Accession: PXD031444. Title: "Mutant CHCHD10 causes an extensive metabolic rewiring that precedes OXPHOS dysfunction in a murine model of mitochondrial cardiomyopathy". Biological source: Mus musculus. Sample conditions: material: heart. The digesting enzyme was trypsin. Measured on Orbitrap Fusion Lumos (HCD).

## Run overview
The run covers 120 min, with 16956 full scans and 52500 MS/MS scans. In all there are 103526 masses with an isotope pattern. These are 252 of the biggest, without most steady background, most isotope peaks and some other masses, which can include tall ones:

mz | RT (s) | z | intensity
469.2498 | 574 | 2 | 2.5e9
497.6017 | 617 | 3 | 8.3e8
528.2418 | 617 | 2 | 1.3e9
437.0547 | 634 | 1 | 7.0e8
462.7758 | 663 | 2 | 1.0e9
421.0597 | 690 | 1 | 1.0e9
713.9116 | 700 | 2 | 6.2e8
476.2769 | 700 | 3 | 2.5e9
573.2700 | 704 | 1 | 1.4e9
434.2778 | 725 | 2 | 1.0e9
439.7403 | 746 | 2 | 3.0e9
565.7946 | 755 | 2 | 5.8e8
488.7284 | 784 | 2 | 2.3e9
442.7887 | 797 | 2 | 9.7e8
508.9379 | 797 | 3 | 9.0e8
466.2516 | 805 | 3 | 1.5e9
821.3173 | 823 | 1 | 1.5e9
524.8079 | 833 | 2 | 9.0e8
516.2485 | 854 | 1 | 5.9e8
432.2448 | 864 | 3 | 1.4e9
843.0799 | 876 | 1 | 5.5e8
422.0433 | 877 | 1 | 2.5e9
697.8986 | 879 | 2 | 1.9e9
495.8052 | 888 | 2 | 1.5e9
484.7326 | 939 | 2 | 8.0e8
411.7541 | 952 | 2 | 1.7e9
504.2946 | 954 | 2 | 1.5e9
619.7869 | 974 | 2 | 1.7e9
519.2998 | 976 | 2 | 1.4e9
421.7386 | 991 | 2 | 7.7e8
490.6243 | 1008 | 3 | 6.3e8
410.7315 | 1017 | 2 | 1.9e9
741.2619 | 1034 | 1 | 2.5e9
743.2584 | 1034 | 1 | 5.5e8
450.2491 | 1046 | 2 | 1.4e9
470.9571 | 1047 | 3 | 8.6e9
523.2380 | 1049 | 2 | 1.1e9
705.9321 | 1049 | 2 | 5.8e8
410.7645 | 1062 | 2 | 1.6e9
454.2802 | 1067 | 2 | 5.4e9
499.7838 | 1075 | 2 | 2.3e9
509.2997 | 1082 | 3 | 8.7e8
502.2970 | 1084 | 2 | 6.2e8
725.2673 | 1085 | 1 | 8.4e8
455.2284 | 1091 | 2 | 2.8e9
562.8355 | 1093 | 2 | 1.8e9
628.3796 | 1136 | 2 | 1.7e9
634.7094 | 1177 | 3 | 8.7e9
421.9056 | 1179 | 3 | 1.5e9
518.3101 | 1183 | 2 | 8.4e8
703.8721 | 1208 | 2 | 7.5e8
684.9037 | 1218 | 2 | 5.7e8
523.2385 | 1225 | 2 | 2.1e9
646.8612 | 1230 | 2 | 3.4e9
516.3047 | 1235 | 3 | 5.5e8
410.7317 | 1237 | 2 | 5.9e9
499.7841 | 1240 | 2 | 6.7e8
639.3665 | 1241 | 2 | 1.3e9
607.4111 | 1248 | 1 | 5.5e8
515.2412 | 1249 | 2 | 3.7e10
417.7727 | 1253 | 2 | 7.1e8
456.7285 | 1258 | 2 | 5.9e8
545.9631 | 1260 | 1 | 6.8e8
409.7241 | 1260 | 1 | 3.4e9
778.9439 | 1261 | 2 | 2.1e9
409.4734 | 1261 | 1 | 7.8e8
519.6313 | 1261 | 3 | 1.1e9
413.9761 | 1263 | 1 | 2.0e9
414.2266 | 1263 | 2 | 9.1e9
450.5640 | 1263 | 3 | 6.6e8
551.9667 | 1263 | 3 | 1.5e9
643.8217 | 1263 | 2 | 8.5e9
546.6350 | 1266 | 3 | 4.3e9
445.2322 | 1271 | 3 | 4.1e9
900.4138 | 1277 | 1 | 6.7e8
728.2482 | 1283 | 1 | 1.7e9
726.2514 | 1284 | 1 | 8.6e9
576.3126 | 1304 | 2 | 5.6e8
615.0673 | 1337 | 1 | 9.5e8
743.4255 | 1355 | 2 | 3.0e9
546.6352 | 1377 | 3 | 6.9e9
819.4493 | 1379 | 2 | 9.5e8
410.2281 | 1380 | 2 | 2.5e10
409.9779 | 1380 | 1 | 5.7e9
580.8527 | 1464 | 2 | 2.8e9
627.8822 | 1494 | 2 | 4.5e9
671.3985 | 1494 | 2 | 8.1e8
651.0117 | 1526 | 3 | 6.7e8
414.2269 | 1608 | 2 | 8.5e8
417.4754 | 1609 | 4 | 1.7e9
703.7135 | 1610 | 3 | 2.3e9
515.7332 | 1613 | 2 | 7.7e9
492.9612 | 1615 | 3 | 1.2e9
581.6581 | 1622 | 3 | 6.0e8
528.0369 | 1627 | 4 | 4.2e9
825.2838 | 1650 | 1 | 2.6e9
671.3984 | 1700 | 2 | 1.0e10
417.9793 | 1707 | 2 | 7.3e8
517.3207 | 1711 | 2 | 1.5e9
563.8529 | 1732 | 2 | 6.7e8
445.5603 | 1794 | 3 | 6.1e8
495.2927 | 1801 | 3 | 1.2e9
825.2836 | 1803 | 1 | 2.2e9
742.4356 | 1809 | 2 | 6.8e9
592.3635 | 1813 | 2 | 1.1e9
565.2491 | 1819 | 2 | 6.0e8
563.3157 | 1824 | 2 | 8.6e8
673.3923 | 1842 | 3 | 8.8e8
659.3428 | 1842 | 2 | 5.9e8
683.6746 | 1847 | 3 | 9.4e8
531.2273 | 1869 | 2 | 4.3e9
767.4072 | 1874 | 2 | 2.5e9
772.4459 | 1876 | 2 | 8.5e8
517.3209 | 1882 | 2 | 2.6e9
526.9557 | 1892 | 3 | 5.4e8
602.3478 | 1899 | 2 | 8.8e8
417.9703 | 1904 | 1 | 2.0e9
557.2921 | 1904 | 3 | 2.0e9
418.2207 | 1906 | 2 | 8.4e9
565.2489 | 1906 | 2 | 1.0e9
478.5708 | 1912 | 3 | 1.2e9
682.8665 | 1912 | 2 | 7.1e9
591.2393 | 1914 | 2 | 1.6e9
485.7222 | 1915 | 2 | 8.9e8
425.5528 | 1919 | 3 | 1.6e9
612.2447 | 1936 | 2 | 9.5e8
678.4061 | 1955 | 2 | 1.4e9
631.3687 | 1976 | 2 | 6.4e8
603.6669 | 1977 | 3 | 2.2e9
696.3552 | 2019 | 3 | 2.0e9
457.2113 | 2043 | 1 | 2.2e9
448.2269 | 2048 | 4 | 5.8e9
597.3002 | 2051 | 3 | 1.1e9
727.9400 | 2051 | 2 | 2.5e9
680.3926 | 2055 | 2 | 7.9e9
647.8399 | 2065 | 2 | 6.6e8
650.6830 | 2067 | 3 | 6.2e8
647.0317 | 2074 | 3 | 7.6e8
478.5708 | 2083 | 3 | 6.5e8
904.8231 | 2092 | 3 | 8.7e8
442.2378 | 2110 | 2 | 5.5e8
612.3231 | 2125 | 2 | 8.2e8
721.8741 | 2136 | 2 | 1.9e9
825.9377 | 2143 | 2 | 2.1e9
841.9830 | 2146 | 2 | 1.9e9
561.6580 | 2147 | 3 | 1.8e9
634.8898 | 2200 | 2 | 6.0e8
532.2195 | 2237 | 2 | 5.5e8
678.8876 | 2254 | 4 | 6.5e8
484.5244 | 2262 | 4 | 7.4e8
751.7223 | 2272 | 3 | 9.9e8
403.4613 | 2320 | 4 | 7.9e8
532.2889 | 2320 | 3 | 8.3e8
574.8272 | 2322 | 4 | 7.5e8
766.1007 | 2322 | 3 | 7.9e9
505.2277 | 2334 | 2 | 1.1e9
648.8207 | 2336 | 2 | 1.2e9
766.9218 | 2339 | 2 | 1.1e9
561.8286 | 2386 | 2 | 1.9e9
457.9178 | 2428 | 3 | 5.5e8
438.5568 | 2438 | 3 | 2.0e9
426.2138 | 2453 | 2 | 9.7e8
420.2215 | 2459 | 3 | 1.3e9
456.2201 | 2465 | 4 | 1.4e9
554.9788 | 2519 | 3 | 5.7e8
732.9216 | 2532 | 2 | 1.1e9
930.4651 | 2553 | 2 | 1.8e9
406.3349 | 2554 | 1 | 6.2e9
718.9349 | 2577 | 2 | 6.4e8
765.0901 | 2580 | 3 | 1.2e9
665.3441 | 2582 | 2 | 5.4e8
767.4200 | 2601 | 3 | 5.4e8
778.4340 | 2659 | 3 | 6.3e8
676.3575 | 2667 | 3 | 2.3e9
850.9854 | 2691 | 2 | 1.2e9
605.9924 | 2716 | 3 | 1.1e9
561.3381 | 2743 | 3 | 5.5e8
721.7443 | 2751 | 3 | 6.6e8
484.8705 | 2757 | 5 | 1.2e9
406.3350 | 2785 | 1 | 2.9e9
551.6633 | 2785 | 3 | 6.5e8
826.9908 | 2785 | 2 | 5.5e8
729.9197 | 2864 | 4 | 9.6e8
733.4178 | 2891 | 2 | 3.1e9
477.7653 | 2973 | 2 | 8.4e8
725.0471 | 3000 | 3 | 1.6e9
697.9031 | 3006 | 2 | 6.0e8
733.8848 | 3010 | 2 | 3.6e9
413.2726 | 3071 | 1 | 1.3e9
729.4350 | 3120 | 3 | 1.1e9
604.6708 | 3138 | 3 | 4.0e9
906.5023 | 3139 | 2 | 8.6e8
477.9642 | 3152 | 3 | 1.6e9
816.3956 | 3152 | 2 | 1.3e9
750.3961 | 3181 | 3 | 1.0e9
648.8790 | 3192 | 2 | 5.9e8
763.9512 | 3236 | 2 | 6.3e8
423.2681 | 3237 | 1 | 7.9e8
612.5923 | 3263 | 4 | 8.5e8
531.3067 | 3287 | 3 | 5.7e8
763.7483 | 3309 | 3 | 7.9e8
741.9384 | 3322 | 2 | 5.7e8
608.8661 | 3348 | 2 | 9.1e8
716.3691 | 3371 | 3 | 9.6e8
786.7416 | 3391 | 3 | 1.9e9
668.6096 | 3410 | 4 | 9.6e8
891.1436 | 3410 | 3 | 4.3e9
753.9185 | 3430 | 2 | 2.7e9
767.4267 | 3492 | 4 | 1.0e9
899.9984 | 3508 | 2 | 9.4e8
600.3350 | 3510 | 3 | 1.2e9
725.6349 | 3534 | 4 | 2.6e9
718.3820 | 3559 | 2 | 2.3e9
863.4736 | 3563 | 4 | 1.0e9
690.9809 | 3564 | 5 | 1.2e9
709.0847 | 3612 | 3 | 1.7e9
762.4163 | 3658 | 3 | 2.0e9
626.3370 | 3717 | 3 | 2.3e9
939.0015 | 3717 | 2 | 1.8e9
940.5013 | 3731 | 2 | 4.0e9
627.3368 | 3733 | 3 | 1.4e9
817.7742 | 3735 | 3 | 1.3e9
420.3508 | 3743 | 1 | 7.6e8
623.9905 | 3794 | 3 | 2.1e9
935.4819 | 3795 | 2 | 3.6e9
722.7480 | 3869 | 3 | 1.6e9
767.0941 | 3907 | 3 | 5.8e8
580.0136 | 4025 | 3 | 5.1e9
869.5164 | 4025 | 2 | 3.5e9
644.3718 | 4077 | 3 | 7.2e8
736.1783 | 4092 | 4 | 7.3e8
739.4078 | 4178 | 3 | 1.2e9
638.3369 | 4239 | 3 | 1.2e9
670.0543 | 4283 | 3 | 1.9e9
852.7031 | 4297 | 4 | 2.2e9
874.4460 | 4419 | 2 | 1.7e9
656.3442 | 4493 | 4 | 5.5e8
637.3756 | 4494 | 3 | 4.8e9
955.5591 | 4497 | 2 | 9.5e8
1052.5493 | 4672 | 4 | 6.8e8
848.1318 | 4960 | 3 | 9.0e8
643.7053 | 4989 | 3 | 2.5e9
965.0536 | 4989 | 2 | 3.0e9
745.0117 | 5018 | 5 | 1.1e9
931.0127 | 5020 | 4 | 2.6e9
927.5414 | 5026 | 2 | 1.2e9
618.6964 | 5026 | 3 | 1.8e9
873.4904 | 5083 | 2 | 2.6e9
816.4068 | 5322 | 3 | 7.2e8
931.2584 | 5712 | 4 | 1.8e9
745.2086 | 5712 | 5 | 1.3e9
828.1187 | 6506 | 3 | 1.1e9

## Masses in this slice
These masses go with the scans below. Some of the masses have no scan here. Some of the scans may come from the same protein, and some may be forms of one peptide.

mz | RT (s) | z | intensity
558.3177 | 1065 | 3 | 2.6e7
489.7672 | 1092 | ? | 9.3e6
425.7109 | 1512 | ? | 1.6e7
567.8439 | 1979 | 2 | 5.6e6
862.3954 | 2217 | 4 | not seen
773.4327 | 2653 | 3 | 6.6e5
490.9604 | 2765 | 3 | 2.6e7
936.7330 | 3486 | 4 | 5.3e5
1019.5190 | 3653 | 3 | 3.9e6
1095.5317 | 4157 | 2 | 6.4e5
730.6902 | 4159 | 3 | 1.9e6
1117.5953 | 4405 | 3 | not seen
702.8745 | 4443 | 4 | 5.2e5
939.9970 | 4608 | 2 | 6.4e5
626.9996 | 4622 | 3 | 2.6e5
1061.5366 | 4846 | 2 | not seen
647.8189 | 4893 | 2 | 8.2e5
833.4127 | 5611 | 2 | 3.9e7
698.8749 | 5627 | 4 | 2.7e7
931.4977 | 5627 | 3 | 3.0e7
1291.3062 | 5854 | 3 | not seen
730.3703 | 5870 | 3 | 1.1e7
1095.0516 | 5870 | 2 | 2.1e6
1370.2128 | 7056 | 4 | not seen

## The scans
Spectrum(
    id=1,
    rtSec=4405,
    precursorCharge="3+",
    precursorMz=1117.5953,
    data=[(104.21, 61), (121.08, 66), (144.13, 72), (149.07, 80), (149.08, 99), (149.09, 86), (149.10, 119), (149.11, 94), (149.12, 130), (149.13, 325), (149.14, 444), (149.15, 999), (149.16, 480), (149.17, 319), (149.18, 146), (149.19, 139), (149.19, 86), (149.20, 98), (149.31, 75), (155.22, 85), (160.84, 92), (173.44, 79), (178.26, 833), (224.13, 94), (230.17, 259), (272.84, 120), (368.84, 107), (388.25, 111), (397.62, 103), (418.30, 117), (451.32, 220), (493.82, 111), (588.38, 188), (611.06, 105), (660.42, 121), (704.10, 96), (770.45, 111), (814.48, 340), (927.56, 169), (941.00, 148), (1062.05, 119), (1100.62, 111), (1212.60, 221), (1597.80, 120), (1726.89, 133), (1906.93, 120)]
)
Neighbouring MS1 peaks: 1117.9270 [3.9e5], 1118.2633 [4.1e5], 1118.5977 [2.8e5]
Peptide: [TMTpro]-LLEQWEK[TMTpro]DDDIEEGDLPEHK[TMTpro]
Confidence: 90%
Peak annotations:
b1 418.30
y1 451.32
y2 588.38
b3 660.42
y4 814.48
y5 927.56
b10++ 941.00
b12++ 1062.05
b15++ 1212.60

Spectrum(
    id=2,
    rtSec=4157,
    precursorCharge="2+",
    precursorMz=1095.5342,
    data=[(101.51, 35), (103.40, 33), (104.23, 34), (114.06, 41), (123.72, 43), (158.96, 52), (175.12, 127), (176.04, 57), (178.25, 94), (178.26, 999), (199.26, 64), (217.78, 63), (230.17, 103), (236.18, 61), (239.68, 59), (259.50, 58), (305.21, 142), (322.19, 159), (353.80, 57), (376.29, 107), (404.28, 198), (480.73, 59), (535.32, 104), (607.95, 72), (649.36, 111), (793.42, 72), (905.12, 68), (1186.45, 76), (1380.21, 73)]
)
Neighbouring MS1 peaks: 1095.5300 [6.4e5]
Peptide: [TMTpro]-VMNMEESTNGSLAAEFR
Confidence: 90%
Peak annotations:
y1 175.12
tag ion 305.21
y2 322.19
a1 376.29
b1 404.28
b2 535.32
b3 649.36
y7 793.42

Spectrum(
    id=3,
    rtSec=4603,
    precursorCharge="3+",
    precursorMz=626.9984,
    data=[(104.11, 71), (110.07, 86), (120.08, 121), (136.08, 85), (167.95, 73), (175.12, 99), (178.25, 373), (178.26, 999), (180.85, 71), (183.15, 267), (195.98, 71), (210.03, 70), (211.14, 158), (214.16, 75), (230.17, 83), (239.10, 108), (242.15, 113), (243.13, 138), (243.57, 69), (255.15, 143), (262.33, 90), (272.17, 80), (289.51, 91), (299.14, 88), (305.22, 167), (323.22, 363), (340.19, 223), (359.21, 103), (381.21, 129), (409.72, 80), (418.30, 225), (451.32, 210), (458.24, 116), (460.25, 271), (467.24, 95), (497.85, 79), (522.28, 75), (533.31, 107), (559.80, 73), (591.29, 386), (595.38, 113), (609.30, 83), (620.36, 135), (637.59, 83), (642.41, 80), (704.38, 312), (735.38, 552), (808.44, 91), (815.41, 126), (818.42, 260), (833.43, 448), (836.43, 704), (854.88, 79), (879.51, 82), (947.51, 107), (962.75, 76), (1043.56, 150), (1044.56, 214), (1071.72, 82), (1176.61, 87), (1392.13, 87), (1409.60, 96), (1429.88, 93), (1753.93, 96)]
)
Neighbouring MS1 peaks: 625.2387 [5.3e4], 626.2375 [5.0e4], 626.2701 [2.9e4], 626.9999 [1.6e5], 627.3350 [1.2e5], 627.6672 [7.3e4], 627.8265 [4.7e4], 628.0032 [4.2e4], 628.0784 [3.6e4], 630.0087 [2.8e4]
Peptide: [TMTpro]-ISDDTPLEIMTSPR
Confidence: 99%
Peak annotations:
y1 175.12
y2-NH3 255.15
y2 272.17
tag ion 305.22
PLE internal 340.19
y3 359.21
b1 418.30
y4 460.25
y9++ 522.28
y5 591.29
b3 620.36
y6 704.38
b4 735.38
a5 808.44
y7-H2O 815.41
b5-H2O 818.42
y7 833.43
b5 836.43
y9 1043.56

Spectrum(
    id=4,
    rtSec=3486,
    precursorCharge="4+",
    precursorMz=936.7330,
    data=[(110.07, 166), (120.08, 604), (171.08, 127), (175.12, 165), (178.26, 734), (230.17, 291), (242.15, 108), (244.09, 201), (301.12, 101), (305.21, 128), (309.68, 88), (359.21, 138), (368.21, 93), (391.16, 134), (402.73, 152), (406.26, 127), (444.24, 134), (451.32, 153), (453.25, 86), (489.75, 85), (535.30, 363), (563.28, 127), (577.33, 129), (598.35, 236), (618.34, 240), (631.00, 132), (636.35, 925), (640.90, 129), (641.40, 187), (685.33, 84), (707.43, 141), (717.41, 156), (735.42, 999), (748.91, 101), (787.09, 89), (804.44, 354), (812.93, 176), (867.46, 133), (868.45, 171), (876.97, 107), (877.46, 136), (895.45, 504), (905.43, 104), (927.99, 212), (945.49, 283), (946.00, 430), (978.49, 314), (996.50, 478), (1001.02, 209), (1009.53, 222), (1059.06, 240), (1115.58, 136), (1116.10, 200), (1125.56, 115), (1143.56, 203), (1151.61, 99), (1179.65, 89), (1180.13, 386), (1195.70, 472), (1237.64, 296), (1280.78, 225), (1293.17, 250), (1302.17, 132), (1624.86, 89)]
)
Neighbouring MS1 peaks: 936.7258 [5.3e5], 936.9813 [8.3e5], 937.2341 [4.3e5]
Peptide: [TMTpro]-TETVC[Carbamidomethyl]TFQDGALVQHQQWDGK[TMTpro]ESTITR
Confidence: 99%
Peak annotations:
imm H 110.07
imm F 120.08
y1 175.12
GAL internal 242.15
QD internal 244.09
QDG internal 301.12
tag ion 305.21
FQD internal 391.16
b1 406.26
b2 535.30
y5 577.33
y8++ 598.35
b3-H2O 618.34
b3 636.35
a4 707.43
b4-H2O 717.41
b4 735.42
y10++ 748.91
y11++ 812.93
a5 867.46
y12-NH3++ 868.45
y12++ 876.97
y12++ 13C 877.46
b5 895.45
y13++ 945.49
y13++ 13C 946.00
b6-H2O 978.49
b6 996.50
y14-NH3++ 1001.02
y14++ 1009.53
y15++ 1059.06
b7-H2O 1125.56
b7 1143.56
y8 1195.70
y11 1624.86

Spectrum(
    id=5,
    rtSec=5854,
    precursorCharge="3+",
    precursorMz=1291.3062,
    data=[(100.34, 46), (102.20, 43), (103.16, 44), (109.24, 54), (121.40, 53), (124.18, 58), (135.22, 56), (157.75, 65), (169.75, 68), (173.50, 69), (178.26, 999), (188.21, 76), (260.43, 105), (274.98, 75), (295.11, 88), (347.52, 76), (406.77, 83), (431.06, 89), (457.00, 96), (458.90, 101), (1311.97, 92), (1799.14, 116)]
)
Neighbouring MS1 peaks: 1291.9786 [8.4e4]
Peptide: unidentified

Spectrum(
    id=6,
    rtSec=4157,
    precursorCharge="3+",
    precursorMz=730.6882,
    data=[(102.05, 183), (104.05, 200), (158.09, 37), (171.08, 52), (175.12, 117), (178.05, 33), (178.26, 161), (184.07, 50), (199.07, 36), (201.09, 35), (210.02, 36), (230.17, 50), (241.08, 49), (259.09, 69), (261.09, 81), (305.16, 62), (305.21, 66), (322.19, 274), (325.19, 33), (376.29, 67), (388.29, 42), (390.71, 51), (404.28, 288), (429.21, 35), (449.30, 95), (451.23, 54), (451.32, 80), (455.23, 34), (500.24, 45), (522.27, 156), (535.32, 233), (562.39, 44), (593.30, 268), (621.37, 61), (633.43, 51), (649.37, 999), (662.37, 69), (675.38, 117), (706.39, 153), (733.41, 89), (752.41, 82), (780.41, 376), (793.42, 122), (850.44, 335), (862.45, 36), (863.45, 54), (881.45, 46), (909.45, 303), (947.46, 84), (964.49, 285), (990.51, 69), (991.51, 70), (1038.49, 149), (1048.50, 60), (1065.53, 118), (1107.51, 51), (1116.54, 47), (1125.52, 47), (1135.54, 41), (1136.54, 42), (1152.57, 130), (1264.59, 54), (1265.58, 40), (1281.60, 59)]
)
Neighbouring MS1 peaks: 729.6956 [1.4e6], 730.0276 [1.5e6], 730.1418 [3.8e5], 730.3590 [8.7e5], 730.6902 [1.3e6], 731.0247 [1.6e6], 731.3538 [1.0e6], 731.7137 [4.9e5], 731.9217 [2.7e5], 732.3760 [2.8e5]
The same neutral mass as scan 2, at another charge and at about the same time. The peaks in common include that scan's b1, b2, b3, y1, y2 and y7.
Peptide: [TMTpro]-VMNMEESTNGSLAAEFR
Confidence: 99%
Peak annotations:
imm E 102.05
imm M 104.05
y1-NH3 158.09
y1 175.12
AE internal 201.09
EE-H2O internal 241.08
EE internal 259.09
ME internal 261.09
y2-NH3 305.16
tag ion 305.21
y2 322.19
a1 376.29
b1 404.28
y3 451.23
y4 522.27
b2 535.32
y5 593.30
a3 621.37
b3 649.37
y6 706.39
a4 752.41
b4 780.41
y7 793.42
y8 850.44
a5 881.45
b5 909.45
y9-NH3 947.46
y9 964.49
b6 1038.49
y10-NH3 1048.50
y10 1065.53
b7-H2O 1107.51
b7 1125.52
y11-NH3 1135.54
y11-NH3 13C 1136.54
y11 1152.57
y12-NH3 1264.59
y12 1281.60

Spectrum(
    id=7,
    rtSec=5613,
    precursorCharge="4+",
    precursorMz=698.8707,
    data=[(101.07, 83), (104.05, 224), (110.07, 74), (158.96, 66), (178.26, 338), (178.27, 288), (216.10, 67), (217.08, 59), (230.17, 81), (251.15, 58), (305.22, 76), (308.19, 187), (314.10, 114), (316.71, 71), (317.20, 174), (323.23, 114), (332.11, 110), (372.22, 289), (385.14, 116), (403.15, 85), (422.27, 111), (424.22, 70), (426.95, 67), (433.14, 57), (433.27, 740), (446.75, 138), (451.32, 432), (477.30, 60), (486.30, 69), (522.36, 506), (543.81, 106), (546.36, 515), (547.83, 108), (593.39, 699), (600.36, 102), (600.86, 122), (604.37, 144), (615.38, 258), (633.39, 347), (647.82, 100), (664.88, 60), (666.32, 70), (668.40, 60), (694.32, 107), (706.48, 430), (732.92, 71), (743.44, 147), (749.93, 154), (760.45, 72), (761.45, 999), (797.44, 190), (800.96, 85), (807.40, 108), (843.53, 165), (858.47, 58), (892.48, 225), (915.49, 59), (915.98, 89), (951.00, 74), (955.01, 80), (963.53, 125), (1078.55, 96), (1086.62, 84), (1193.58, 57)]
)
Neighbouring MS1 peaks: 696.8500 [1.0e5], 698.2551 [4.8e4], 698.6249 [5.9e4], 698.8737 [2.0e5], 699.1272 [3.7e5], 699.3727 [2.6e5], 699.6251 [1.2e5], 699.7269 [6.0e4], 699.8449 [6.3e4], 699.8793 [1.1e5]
Peptide: [TMTpro]-QISQMADDTVAELDQHLAAK[TMTpro]
Confidence: 90%
Peak annotations:
imm Q 101.07
imm M 104.05
imm H 110.07
SQ internal 216.10
DT internal 217.08
HL internal 251.15
tag ion 305.22
DDT-H2O internal 314.10
DDT internal 332.11
ADDT internal 403.15
y5++ 422.27
MADD internal 433.14
b1 433.27
y1 451.32
y6++ 486.30
y2 522.36
y7++ 543.81
b2 546.36
y3 593.39
y8++ 600.36
y8++ 13C 600.86
b3-H2O 615.38
b3 633.39
y9++ 664.88
y4 706.48
b4-H2O 743.44
y11++ 749.93
b4 761.45
y5 843.53
b5 892.48
y14++ 915.49
y14++ 13C 915.98
y15++ 951.00
b6 963.53
b7 1078.55
y7 1086.62
b8 1193.58

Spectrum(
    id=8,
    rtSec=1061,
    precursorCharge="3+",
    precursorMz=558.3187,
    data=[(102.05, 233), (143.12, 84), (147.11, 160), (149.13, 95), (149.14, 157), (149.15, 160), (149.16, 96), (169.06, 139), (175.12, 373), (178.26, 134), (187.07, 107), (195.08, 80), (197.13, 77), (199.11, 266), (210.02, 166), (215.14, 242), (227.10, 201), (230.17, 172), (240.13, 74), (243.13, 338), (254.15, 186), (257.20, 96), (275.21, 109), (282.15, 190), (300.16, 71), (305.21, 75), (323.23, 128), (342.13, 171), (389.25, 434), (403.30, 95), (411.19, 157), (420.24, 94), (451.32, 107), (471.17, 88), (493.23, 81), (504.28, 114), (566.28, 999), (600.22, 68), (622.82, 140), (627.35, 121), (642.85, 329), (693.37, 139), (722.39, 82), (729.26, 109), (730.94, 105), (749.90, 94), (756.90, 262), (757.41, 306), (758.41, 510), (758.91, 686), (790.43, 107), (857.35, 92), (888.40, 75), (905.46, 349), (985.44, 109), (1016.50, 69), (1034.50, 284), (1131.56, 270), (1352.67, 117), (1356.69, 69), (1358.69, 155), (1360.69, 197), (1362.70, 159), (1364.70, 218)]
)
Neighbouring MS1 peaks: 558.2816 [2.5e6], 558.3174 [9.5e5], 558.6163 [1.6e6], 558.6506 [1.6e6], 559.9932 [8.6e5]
Peptide: [TMTpro]-DK[TMTpro]TSEDTIR
Confidence: 90%
Peak annotations:
imm E 102.05
y1 175.12
tag ion 305.21
y3 389.25
b1 420.24
y4 504.28
y8++ 627.35
b6++ 642.85
b7++ 693.37

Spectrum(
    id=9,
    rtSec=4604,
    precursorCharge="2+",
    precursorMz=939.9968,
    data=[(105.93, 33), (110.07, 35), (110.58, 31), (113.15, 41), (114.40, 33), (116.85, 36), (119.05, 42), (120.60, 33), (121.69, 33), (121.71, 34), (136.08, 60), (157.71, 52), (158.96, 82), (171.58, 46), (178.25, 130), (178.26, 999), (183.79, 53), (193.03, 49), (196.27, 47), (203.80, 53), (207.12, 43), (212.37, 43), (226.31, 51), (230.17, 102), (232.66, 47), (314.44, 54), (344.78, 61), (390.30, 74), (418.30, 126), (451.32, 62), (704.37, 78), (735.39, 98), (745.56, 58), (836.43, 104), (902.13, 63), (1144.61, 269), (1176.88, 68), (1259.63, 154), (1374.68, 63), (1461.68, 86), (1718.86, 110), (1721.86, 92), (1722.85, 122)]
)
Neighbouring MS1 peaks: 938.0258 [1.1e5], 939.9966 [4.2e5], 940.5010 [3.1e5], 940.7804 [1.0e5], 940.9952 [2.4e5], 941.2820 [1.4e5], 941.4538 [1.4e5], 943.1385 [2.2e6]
The same neutral mass as scan 3, in a different charge state and at about the same time. Recurring here: scan 3's b1, b4, b5 and y6.
Peptide: [TMTpro]-ISDDTPLEIMTSPR
Confidence: 90%
Peak annotations:
a1 390.30
b1 418.30
y6 704.37
b4 735.39
b5 836.43
y10 1144.61
y11 1259.63
y13 1461.68

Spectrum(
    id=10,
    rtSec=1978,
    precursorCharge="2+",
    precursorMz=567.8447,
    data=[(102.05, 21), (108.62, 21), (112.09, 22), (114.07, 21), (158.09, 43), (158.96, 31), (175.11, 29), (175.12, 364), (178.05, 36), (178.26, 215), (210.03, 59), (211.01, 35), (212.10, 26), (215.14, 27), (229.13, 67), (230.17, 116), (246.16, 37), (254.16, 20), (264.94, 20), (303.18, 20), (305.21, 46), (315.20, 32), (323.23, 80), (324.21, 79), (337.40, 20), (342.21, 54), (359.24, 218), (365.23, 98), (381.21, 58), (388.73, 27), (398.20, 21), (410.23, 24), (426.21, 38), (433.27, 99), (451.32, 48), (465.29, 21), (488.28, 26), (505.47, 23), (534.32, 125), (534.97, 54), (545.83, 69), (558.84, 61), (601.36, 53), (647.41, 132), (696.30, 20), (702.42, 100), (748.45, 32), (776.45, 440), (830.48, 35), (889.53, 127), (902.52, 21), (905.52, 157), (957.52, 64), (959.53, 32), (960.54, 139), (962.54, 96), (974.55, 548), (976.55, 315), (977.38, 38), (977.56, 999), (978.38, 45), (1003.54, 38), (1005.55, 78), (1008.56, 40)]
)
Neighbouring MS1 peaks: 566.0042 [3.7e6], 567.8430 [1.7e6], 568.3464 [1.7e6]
Peptide: [TMTpro]-QTLELAR
Confidence: 50%
Could also be: [TMTpro]-QTLEIAR (confidence 50%)
Peak annotations (best match):
imm E 102.05
imm R-NH3 112.09
y1-NH3 158.09
y1 175.12
y2-NH3 229.13
y2 246.16
tag ion 305.21
y3-NH3 342.21
y3 359.24
b1 433.27
y4 488.28
b2 534.32
precursor-H2O++ 558.84
y5 601.36
b3 647.41
y6 702.42
a4 748.45
b4 776.45
b5 889.53

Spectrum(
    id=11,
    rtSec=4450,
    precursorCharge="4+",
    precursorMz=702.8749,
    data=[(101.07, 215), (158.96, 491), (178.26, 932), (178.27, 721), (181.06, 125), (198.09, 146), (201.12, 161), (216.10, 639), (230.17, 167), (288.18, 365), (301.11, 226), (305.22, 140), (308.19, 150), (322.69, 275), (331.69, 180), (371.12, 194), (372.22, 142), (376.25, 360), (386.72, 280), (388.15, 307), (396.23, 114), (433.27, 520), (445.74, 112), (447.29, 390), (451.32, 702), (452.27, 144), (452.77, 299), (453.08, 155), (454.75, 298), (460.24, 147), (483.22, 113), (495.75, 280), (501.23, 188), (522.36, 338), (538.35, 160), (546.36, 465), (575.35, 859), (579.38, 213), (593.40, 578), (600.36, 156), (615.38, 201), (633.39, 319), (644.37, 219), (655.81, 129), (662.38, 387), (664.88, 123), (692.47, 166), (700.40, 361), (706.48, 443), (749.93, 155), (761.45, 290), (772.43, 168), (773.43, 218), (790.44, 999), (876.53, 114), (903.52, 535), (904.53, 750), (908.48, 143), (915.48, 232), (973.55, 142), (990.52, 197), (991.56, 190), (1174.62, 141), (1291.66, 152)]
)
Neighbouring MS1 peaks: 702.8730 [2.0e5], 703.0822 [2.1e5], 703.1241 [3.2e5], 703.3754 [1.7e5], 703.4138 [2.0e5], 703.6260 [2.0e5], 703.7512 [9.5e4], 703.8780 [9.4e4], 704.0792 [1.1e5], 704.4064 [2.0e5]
Against scan 7, this peptide measures about 16.02 Da heavier. Recurring here: scan 7's y1, y2, y3, y4, y8++, y9++, y11++ and y14++. Shifted by that mass: scan 7's b5 to 908.48.
Peptide: [TMTpro]-QISQM[Oxidation]ADDTVAELDQHLAAK[TMTpro]
Confidence: 99%
Peak annotations:
imm Q 101.07
tag ion 305.22
b1 433.27
y1 451.32
y2 522.36
b2 546.36
y3 593.40
y8++ 600.36
b3-H2O 615.38
b3 633.39
y9++ 664.88
y10++ 700.40
y4 706.48
y11++ 749.93
b4 761.45
b5 908.48
y14++ 915.48

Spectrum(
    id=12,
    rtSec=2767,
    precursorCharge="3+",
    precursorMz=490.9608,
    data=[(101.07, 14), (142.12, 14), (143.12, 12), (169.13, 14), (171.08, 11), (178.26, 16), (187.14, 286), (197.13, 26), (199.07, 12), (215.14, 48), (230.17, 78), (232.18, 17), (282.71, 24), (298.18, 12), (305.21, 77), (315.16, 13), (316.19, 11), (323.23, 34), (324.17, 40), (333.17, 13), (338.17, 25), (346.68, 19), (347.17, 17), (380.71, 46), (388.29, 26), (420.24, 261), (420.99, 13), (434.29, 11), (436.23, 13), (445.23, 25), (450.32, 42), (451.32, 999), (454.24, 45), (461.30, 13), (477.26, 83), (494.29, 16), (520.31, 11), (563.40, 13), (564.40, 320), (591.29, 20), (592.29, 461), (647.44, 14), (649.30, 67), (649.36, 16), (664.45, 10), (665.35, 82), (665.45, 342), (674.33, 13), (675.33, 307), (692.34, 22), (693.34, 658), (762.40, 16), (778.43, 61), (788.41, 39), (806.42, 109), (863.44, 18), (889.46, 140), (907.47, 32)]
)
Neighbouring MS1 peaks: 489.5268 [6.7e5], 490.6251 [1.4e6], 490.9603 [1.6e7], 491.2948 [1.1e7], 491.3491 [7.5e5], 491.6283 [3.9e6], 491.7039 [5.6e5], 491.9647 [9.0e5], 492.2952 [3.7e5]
Peptide: [TMTpro]-N[Deamidated]GDTITIK[TMTpro]
Confidence: 99%
Peak annotations:
TI-CO internal 187.14
TI-H2O internal 197.13
TI internal 215.14
y2++ 282.71
TIT-H2O internal 298.18
tag ion 305.21
TIT internal 316.19
b1 420.24
y1-NH3 434.29
y1 451.32
b2 477.26
y2 564.40
b3 592.29
y3-H2O 647.44
y3 665.45
b4-H2O 675.33
b4 693.34
a5 778.43
b5-H2O 788.41
b5 806.42
b6-H2O 889.46
b6 907.47

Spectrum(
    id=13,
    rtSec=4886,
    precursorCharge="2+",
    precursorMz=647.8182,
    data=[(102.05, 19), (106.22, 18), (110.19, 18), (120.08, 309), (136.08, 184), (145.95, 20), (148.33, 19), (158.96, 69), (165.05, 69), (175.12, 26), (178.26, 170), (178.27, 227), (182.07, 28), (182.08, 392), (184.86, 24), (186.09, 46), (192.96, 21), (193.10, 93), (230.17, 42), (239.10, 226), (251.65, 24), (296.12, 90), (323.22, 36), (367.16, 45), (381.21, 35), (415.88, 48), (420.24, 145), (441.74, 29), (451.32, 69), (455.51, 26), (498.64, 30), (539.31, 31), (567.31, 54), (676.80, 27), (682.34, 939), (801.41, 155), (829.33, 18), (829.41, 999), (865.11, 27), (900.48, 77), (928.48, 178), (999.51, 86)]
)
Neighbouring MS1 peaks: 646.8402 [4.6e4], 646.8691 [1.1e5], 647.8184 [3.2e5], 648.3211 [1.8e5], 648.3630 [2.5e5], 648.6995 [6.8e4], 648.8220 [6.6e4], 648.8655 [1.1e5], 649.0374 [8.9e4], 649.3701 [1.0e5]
Peptide: [TMTpro]-DFDFVAGGY
Confidence: 99%
Peak annotations:
imm F 120.08
imm Y 136.08
y1 182.08
AGG internal 186.09
y2 239.10
y3 296.12
y4 367.16
b1 420.24
a2 539.31
b2 567.31
b3 682.34
a4 801.41
b4 829.41
a5 900.48
b5 928.48
b6 999.51

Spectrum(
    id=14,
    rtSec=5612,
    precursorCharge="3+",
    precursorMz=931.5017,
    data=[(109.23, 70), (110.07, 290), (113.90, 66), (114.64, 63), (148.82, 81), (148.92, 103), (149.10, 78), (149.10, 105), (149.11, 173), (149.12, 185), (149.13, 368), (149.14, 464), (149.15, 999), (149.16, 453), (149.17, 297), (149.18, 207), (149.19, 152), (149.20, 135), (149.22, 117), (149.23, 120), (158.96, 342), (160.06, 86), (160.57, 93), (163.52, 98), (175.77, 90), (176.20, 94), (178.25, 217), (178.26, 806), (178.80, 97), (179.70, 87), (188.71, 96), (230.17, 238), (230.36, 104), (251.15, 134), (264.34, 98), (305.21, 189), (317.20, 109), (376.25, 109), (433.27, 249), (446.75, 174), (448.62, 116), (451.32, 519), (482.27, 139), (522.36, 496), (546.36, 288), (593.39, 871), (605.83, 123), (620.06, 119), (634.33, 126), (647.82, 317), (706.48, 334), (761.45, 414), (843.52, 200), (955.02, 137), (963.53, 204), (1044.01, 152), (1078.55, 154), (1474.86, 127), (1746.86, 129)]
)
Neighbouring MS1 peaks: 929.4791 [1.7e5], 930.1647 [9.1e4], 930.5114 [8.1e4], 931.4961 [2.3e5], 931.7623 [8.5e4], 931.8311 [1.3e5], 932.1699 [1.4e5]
The same neutral mass as scan 7, in a different charge state and at about the same time. Recurring here: that scan's b2, b4, b6, b7, y1, y2, y3 and y4.
Peptide: [TMTpro]-QISQMADDTVAELDQHLAAK[TMTpro]
Confidence: 99%
Peak annotations:
imm H 110.07
tag ion 305.21
b1 433.27
y1 451.32
y2 522.36
b2 546.36
y3 593.39
y4 706.48
b4 761.45
b6 963.53
b16++ 1044.01
b7 1078.55

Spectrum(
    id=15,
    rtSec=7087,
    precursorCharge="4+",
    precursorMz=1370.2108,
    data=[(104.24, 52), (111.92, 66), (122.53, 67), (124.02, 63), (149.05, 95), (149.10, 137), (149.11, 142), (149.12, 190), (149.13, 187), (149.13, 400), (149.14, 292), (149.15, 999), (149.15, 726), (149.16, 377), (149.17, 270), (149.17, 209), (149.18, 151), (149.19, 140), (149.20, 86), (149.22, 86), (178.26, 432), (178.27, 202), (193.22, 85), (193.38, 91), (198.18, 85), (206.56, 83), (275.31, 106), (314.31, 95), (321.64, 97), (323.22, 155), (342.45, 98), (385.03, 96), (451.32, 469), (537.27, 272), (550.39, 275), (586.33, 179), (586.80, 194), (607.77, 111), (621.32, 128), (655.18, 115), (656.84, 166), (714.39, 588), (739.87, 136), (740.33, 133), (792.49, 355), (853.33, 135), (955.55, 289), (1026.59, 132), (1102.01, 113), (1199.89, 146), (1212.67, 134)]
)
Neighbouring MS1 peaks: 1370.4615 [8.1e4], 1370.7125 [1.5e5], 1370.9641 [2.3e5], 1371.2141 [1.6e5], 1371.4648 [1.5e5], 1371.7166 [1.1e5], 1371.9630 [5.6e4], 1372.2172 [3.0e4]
Peptide: none found

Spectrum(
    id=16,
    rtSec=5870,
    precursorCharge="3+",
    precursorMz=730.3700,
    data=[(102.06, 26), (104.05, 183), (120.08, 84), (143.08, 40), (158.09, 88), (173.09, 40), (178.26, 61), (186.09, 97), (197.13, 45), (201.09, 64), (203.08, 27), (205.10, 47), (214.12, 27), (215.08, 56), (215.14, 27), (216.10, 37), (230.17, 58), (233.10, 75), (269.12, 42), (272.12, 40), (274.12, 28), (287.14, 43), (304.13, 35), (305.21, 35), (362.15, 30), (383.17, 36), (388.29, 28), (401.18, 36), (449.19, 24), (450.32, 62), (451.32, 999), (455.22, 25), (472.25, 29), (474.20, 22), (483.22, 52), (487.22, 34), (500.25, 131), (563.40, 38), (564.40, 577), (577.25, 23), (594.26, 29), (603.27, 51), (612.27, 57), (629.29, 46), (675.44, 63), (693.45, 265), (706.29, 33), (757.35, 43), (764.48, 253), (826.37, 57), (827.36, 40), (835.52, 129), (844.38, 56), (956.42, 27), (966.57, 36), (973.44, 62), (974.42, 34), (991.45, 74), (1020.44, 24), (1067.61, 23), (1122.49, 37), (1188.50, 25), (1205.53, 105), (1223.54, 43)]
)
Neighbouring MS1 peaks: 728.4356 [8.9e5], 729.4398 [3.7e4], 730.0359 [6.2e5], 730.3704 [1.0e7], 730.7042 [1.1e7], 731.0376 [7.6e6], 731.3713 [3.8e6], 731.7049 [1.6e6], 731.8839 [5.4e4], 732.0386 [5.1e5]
Peptide: NATNVEQSFMTMAAEIK[TMTpro]
Confidence: 99%
Peak annotations:
imm E 102.06
imm M 104.05
imm F 120.08
AA internal 143.08
a2 158.09
AT internal 173.09
b2 186.09
AE internal 201.09
MA internal 203.08
MT-CO internal 205.10
NV internal 214.12
MT-H2O internal 215.08
TN internal 216.10
MT internal 233.10
b3-H2O 269.12
AAE internal 272.12
MAA internal 274.12
b3 287.14
TMA internal 304.13
tag ion 305.21
b4-H2O 383.17
b4 401.18
y1 451.32
a5 472.25
b5-NH3 483.22
b5 500.25
y2 564.40
b6-NH3 612.27
b6 629.29
y3-H2O 675.44
y3 693.45
b7 757.35
y4 764.48
b8-H2O 826.37
b8-NH3 827.36
y5 835.52
b8 844.38
y6 966.57
b9-H2O 973.44
b9-NH3 974.42
b9 991.45
y7 1067.61
b10 1122.49
b11-H2O 1205.53
b11 1223.54

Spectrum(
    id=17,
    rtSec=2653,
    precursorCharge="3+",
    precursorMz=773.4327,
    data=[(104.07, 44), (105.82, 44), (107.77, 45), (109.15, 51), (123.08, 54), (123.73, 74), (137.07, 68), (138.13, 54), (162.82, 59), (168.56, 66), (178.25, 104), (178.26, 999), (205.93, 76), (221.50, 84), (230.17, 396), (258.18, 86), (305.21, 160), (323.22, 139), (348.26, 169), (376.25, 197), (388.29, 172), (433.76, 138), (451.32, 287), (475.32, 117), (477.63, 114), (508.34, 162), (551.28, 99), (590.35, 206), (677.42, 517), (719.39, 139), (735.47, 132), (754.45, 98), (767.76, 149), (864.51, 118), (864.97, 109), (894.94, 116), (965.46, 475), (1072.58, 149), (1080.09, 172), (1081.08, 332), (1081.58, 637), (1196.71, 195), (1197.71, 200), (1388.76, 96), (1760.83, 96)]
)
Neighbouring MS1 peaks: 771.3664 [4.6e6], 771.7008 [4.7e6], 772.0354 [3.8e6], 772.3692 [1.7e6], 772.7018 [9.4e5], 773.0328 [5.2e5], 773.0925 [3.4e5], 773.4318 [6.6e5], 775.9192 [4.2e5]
Peptide: [TMTpro]-AVDEMN[Deamidated]GK[TMTpro]ELNGK[TMTpro]
Confidence: 90%
Peak annotations:
tag ion 305.21
a1 348.26
b1 376.25
y1 451.32
b2 475.32
y2 508.34
b3 590.35
y7++ 677.42
b4 719.39
y4 735.47
precursor-NH3+++ 767.76
y5 864.51
y10++ 864.97
b6 965.46

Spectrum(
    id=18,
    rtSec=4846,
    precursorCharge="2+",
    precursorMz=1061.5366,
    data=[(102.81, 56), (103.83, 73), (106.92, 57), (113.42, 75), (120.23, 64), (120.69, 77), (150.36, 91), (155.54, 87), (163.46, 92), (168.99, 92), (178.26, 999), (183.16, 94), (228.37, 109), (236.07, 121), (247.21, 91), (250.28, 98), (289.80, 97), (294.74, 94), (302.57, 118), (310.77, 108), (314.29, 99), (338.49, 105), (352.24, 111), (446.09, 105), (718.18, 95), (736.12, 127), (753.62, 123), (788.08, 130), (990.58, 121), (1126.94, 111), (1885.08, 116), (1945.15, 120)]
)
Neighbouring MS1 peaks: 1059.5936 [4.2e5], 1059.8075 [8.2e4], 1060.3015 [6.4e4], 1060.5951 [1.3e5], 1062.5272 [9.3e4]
Peptide: no peptide assigned

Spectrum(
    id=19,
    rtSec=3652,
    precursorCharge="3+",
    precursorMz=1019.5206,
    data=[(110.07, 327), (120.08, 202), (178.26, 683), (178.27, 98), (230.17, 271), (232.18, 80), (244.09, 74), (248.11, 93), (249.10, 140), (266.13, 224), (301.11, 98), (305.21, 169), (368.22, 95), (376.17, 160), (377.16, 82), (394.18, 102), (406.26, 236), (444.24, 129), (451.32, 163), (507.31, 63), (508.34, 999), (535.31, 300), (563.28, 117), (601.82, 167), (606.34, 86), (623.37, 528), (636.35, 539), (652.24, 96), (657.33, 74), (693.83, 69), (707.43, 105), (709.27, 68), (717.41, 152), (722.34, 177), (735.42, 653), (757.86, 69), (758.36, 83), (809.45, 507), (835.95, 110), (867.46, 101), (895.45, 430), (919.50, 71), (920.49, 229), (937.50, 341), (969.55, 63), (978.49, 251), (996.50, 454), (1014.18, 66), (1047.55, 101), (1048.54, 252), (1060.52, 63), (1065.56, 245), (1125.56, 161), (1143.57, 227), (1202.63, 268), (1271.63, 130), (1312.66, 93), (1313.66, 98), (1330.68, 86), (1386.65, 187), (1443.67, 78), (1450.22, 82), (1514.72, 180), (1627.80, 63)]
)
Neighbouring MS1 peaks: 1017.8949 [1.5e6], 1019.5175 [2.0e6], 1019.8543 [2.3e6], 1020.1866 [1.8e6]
Relative to scan 4, the neutral mass is about 687.36 Da lighter. Recurring here: that scan's b1, b2, b3, b4, b5, b6 and b7. Moved by the same mass, divided by the ion's charge: that scan's y8 to 508.34 (y2 here), y11 to 937.50 (y5 here), y13++ to 601.82 (y7++ here).
Peptide: [TMTpro]-TETVC[Carbamidomethyl]TFQDGALVQHQQWDGK[TMTpro]
Confidence: 99%
Peak annotations:
imm H 110.07
imm F 120.08
QD internal 244.09
QH internal 266.13
QDG internal 301.11
tag ion 305.21
QHQ internal 394.18
b1 406.26
y1 451.32
a2 507.31
y2 508.34
b2 535.31
y7++ 601.82
y3-NH3 606.34
y3 623.37
b3 636.35
y8-NH3++ 657.33
a4 707.43
b4-H2O 717.41
b4 735.42
y4 809.45
y12++ 835.95
a5 867.46
b5 895.45
y5-H2O 919.50
y5-NH3 920.49
y5 937.50
b6-H2O 978.49
b6 996.50
y6-H2O 1047.55
y6-NH3 1048.54
b16++ 1060.52
y6 1065.56
b7-H2O 1125.56
b7 1143.57
y7 1202.63
b8 1271.63
y8-NH3 1313.66
y8 1330.68
b9 1386.65
b10 1443.67
b11 1514.72
b12 1627.80

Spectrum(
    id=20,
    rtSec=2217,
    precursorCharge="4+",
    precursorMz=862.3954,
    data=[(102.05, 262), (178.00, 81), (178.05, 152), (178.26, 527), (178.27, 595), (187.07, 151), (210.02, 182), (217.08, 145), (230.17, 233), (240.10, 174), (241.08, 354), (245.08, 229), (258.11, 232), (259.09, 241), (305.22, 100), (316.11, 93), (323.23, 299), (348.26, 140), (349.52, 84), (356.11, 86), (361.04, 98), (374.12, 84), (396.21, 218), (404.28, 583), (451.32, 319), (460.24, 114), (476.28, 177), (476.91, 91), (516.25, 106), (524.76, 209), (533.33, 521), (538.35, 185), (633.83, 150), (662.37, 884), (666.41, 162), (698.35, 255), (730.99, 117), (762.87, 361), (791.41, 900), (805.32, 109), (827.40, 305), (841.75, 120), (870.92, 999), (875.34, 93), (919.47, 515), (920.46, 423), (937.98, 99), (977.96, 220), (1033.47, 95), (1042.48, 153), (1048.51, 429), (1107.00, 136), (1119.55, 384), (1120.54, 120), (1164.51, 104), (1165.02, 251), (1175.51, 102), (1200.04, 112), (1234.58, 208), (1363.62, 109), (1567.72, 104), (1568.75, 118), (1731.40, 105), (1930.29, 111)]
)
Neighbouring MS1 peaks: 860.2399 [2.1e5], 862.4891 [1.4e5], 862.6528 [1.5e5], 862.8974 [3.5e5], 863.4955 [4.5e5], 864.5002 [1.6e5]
Peptide: [TMTpro]-VEEEQEADEEDVSEEEAEDREGASK[TMTpro]
Confidence: 99%
Peak annotations:
imm E 102.05
AD internal 187.07
SE internal 217.08
EQ-H2O internal 240.10
EE-H2O internal 241.08
DE internal 245.08
EQ internal 258.11
EE internal 259.09
tag ion 305.22
EAD internal 316.11
DEE-H2O internal 356.11
DEE internal 374.12
b1 404.28
y1 451.32
y6++ 476.28
b2 533.33
y2 538.35
y9++ 633.83
b3 662.37
y4 666.41
y10++ 698.35
y11++ 762.87
b4 791.41
y12++ 827.40
y13++ 870.92
b5 919.47
y14++ 920.46
y15++ 977.96
y16-H2O++ 1033.47
y16++ 1042.48
b6 1048.51
y17++ 1107.00
b7 1119.55
y18++ 1164.51
y18++ 13C 1165.02
y19++ 1200.04
b8 1234.58
b9 1363.62

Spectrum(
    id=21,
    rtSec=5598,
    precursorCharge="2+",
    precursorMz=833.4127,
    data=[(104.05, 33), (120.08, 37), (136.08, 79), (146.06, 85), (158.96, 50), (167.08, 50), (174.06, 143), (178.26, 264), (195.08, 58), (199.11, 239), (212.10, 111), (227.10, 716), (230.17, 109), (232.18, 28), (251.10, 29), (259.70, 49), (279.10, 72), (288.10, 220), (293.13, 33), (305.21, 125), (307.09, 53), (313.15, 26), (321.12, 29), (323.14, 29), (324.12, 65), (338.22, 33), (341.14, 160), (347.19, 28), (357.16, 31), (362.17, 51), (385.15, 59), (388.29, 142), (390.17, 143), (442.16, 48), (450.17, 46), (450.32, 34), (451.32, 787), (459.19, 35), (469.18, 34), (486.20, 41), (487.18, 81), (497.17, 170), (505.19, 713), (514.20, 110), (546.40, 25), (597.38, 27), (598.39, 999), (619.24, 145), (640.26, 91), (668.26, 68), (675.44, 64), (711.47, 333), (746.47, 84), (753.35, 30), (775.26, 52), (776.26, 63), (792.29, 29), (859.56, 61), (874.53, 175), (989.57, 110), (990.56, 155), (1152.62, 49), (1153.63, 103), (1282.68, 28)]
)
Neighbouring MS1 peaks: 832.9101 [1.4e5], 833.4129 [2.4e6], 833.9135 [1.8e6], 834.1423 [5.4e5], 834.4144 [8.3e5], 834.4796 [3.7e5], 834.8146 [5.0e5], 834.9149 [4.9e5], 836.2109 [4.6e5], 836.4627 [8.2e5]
Peptide: [Acetyl]-MNPEYDYLFK[TMTpro]
Confidence: 99%
Peak annotations:
imm M 104.05
imm F 120.08
imm Y 136.08
a1 146.06
b1 174.06
PE-CO internal 199.11
NP internal 212.10
PE internal 227.10
YD-CO internal 251.10
YD internal 279.10
b2 288.10
tag ion 305.21
NPE-H2O internal 323.14
NPE internal 341.14
a3 357.16
b3 385.15
PEY internal 390.17
YDY internal 442.16
y1 451.32
a4 486.20
b4-NH3 497.17
PEYD internal 505.19
b4 514.20
y2 598.39
PEYDY internal 668.26
y3 711.47
b6-NH3 775.26
b6 792.29
y4 874.53
y5 989.57
y6 1152.62

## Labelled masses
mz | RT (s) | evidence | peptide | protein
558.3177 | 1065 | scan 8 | [TMTpro]-DK[TMTpro]TSEDTIR | Mrrf
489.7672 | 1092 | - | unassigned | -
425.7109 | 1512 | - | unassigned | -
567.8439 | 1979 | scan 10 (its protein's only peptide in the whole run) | [TMTpro]-QTLELAR (I or L uncertain) | Ubqln1 (or a close relative) (rests on one peptide)
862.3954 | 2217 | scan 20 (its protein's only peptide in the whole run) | [TMTpro]-VEEEQEADEEDVSEEEAEDREGASK[TMTpro] | Tmx1 (rests on one peptide)
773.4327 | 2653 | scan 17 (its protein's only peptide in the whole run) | [TMTpro]-AVDEMN[Deamidated]GK[TMTpro]ELNGK[TMTpro] | Pabpc1 (rests on one peptide)
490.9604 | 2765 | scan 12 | [TMTpro]-N[Deamidated]GDTITIK[TMTpro] | Fabp3
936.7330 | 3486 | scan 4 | [TMTpro]-TETVC[Carbamidomethyl]TFQDGALVQHQQWDGK[TMTpro]ESTITR | Fabp5
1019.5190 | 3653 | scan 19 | [TMTpro]-TETVC[Carbamidomethyl]TFQDGALVQHQQWDGK[TMTpro] | Fabp5
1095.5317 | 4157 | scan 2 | [TMTpro]-VMNMEESTNGSLAAEFR | Stat1
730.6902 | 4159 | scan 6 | [TMTpro]-VMNMEESTNGSLAAEFR | Stat1
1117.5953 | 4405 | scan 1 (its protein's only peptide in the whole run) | [TMTpro]-LLEQWEK[TMTpro]DDDIEEGDLPEHK[TMTpro] | Mesd (rests on one peptide)
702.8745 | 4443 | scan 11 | [TMTpro]-QISQM[Oxidation]ADDTVAELDQHLAAK[TMTpro] | Mrrf
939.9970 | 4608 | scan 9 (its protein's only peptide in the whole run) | [TMTpro]-ISDDTPLEIMTSPR | Bcas3 (rests on one peptide)
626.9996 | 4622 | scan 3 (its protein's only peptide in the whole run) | [TMTpro]-ISDDTPLEIMTSPR | Bcas3 (rests on one peptide)
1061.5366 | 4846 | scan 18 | unassigned | -
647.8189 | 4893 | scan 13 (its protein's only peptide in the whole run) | [TMTpro]-DFDFVAGGY | Pkn1 (rests on one peptide)
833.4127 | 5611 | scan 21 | [Acetyl]-MNPEYDYLFK[TMTpro] | Rab1a (or a close relative)
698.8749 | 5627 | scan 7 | [TMTpro]-QISQMADDTVAELDQHLAAK[TMTpro] | Mrrf
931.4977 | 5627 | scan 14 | [TMTpro]-QISQMADDTVAELDQHLAAK[TMTpro] | Mrrf
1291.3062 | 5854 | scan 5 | unassigned | -
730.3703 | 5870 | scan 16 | NATNVEQSFMTMAAEIK[TMTpro] | Rab1a
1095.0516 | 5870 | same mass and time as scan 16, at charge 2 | NATNVEQSFMTMAAEIK[TMTpro] | Rab1a
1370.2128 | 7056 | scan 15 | unassigned | -

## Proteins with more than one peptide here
- Scans 4 and 19: 2 peptides of Fatty acid-binding protein 5 (Fabp5, Q05816). These scans cover residues 83-109 of its 135 residues.
- Scans 7, 8, 11 and 14: 2 peptides of Ribosome-recycling factor, mitochondrial (Mrrf, Q9D6S7). These scans cover residues 224-232 and 237-256 of its 262 residues.
- Scans 16 and 21: 2 peptides of Ras-related protein Rab-1A (Rab1a, P62821). These scans cover residues 4-13 and 157-173 of its 205 residues. 1 of the peptides could also come from a close relative.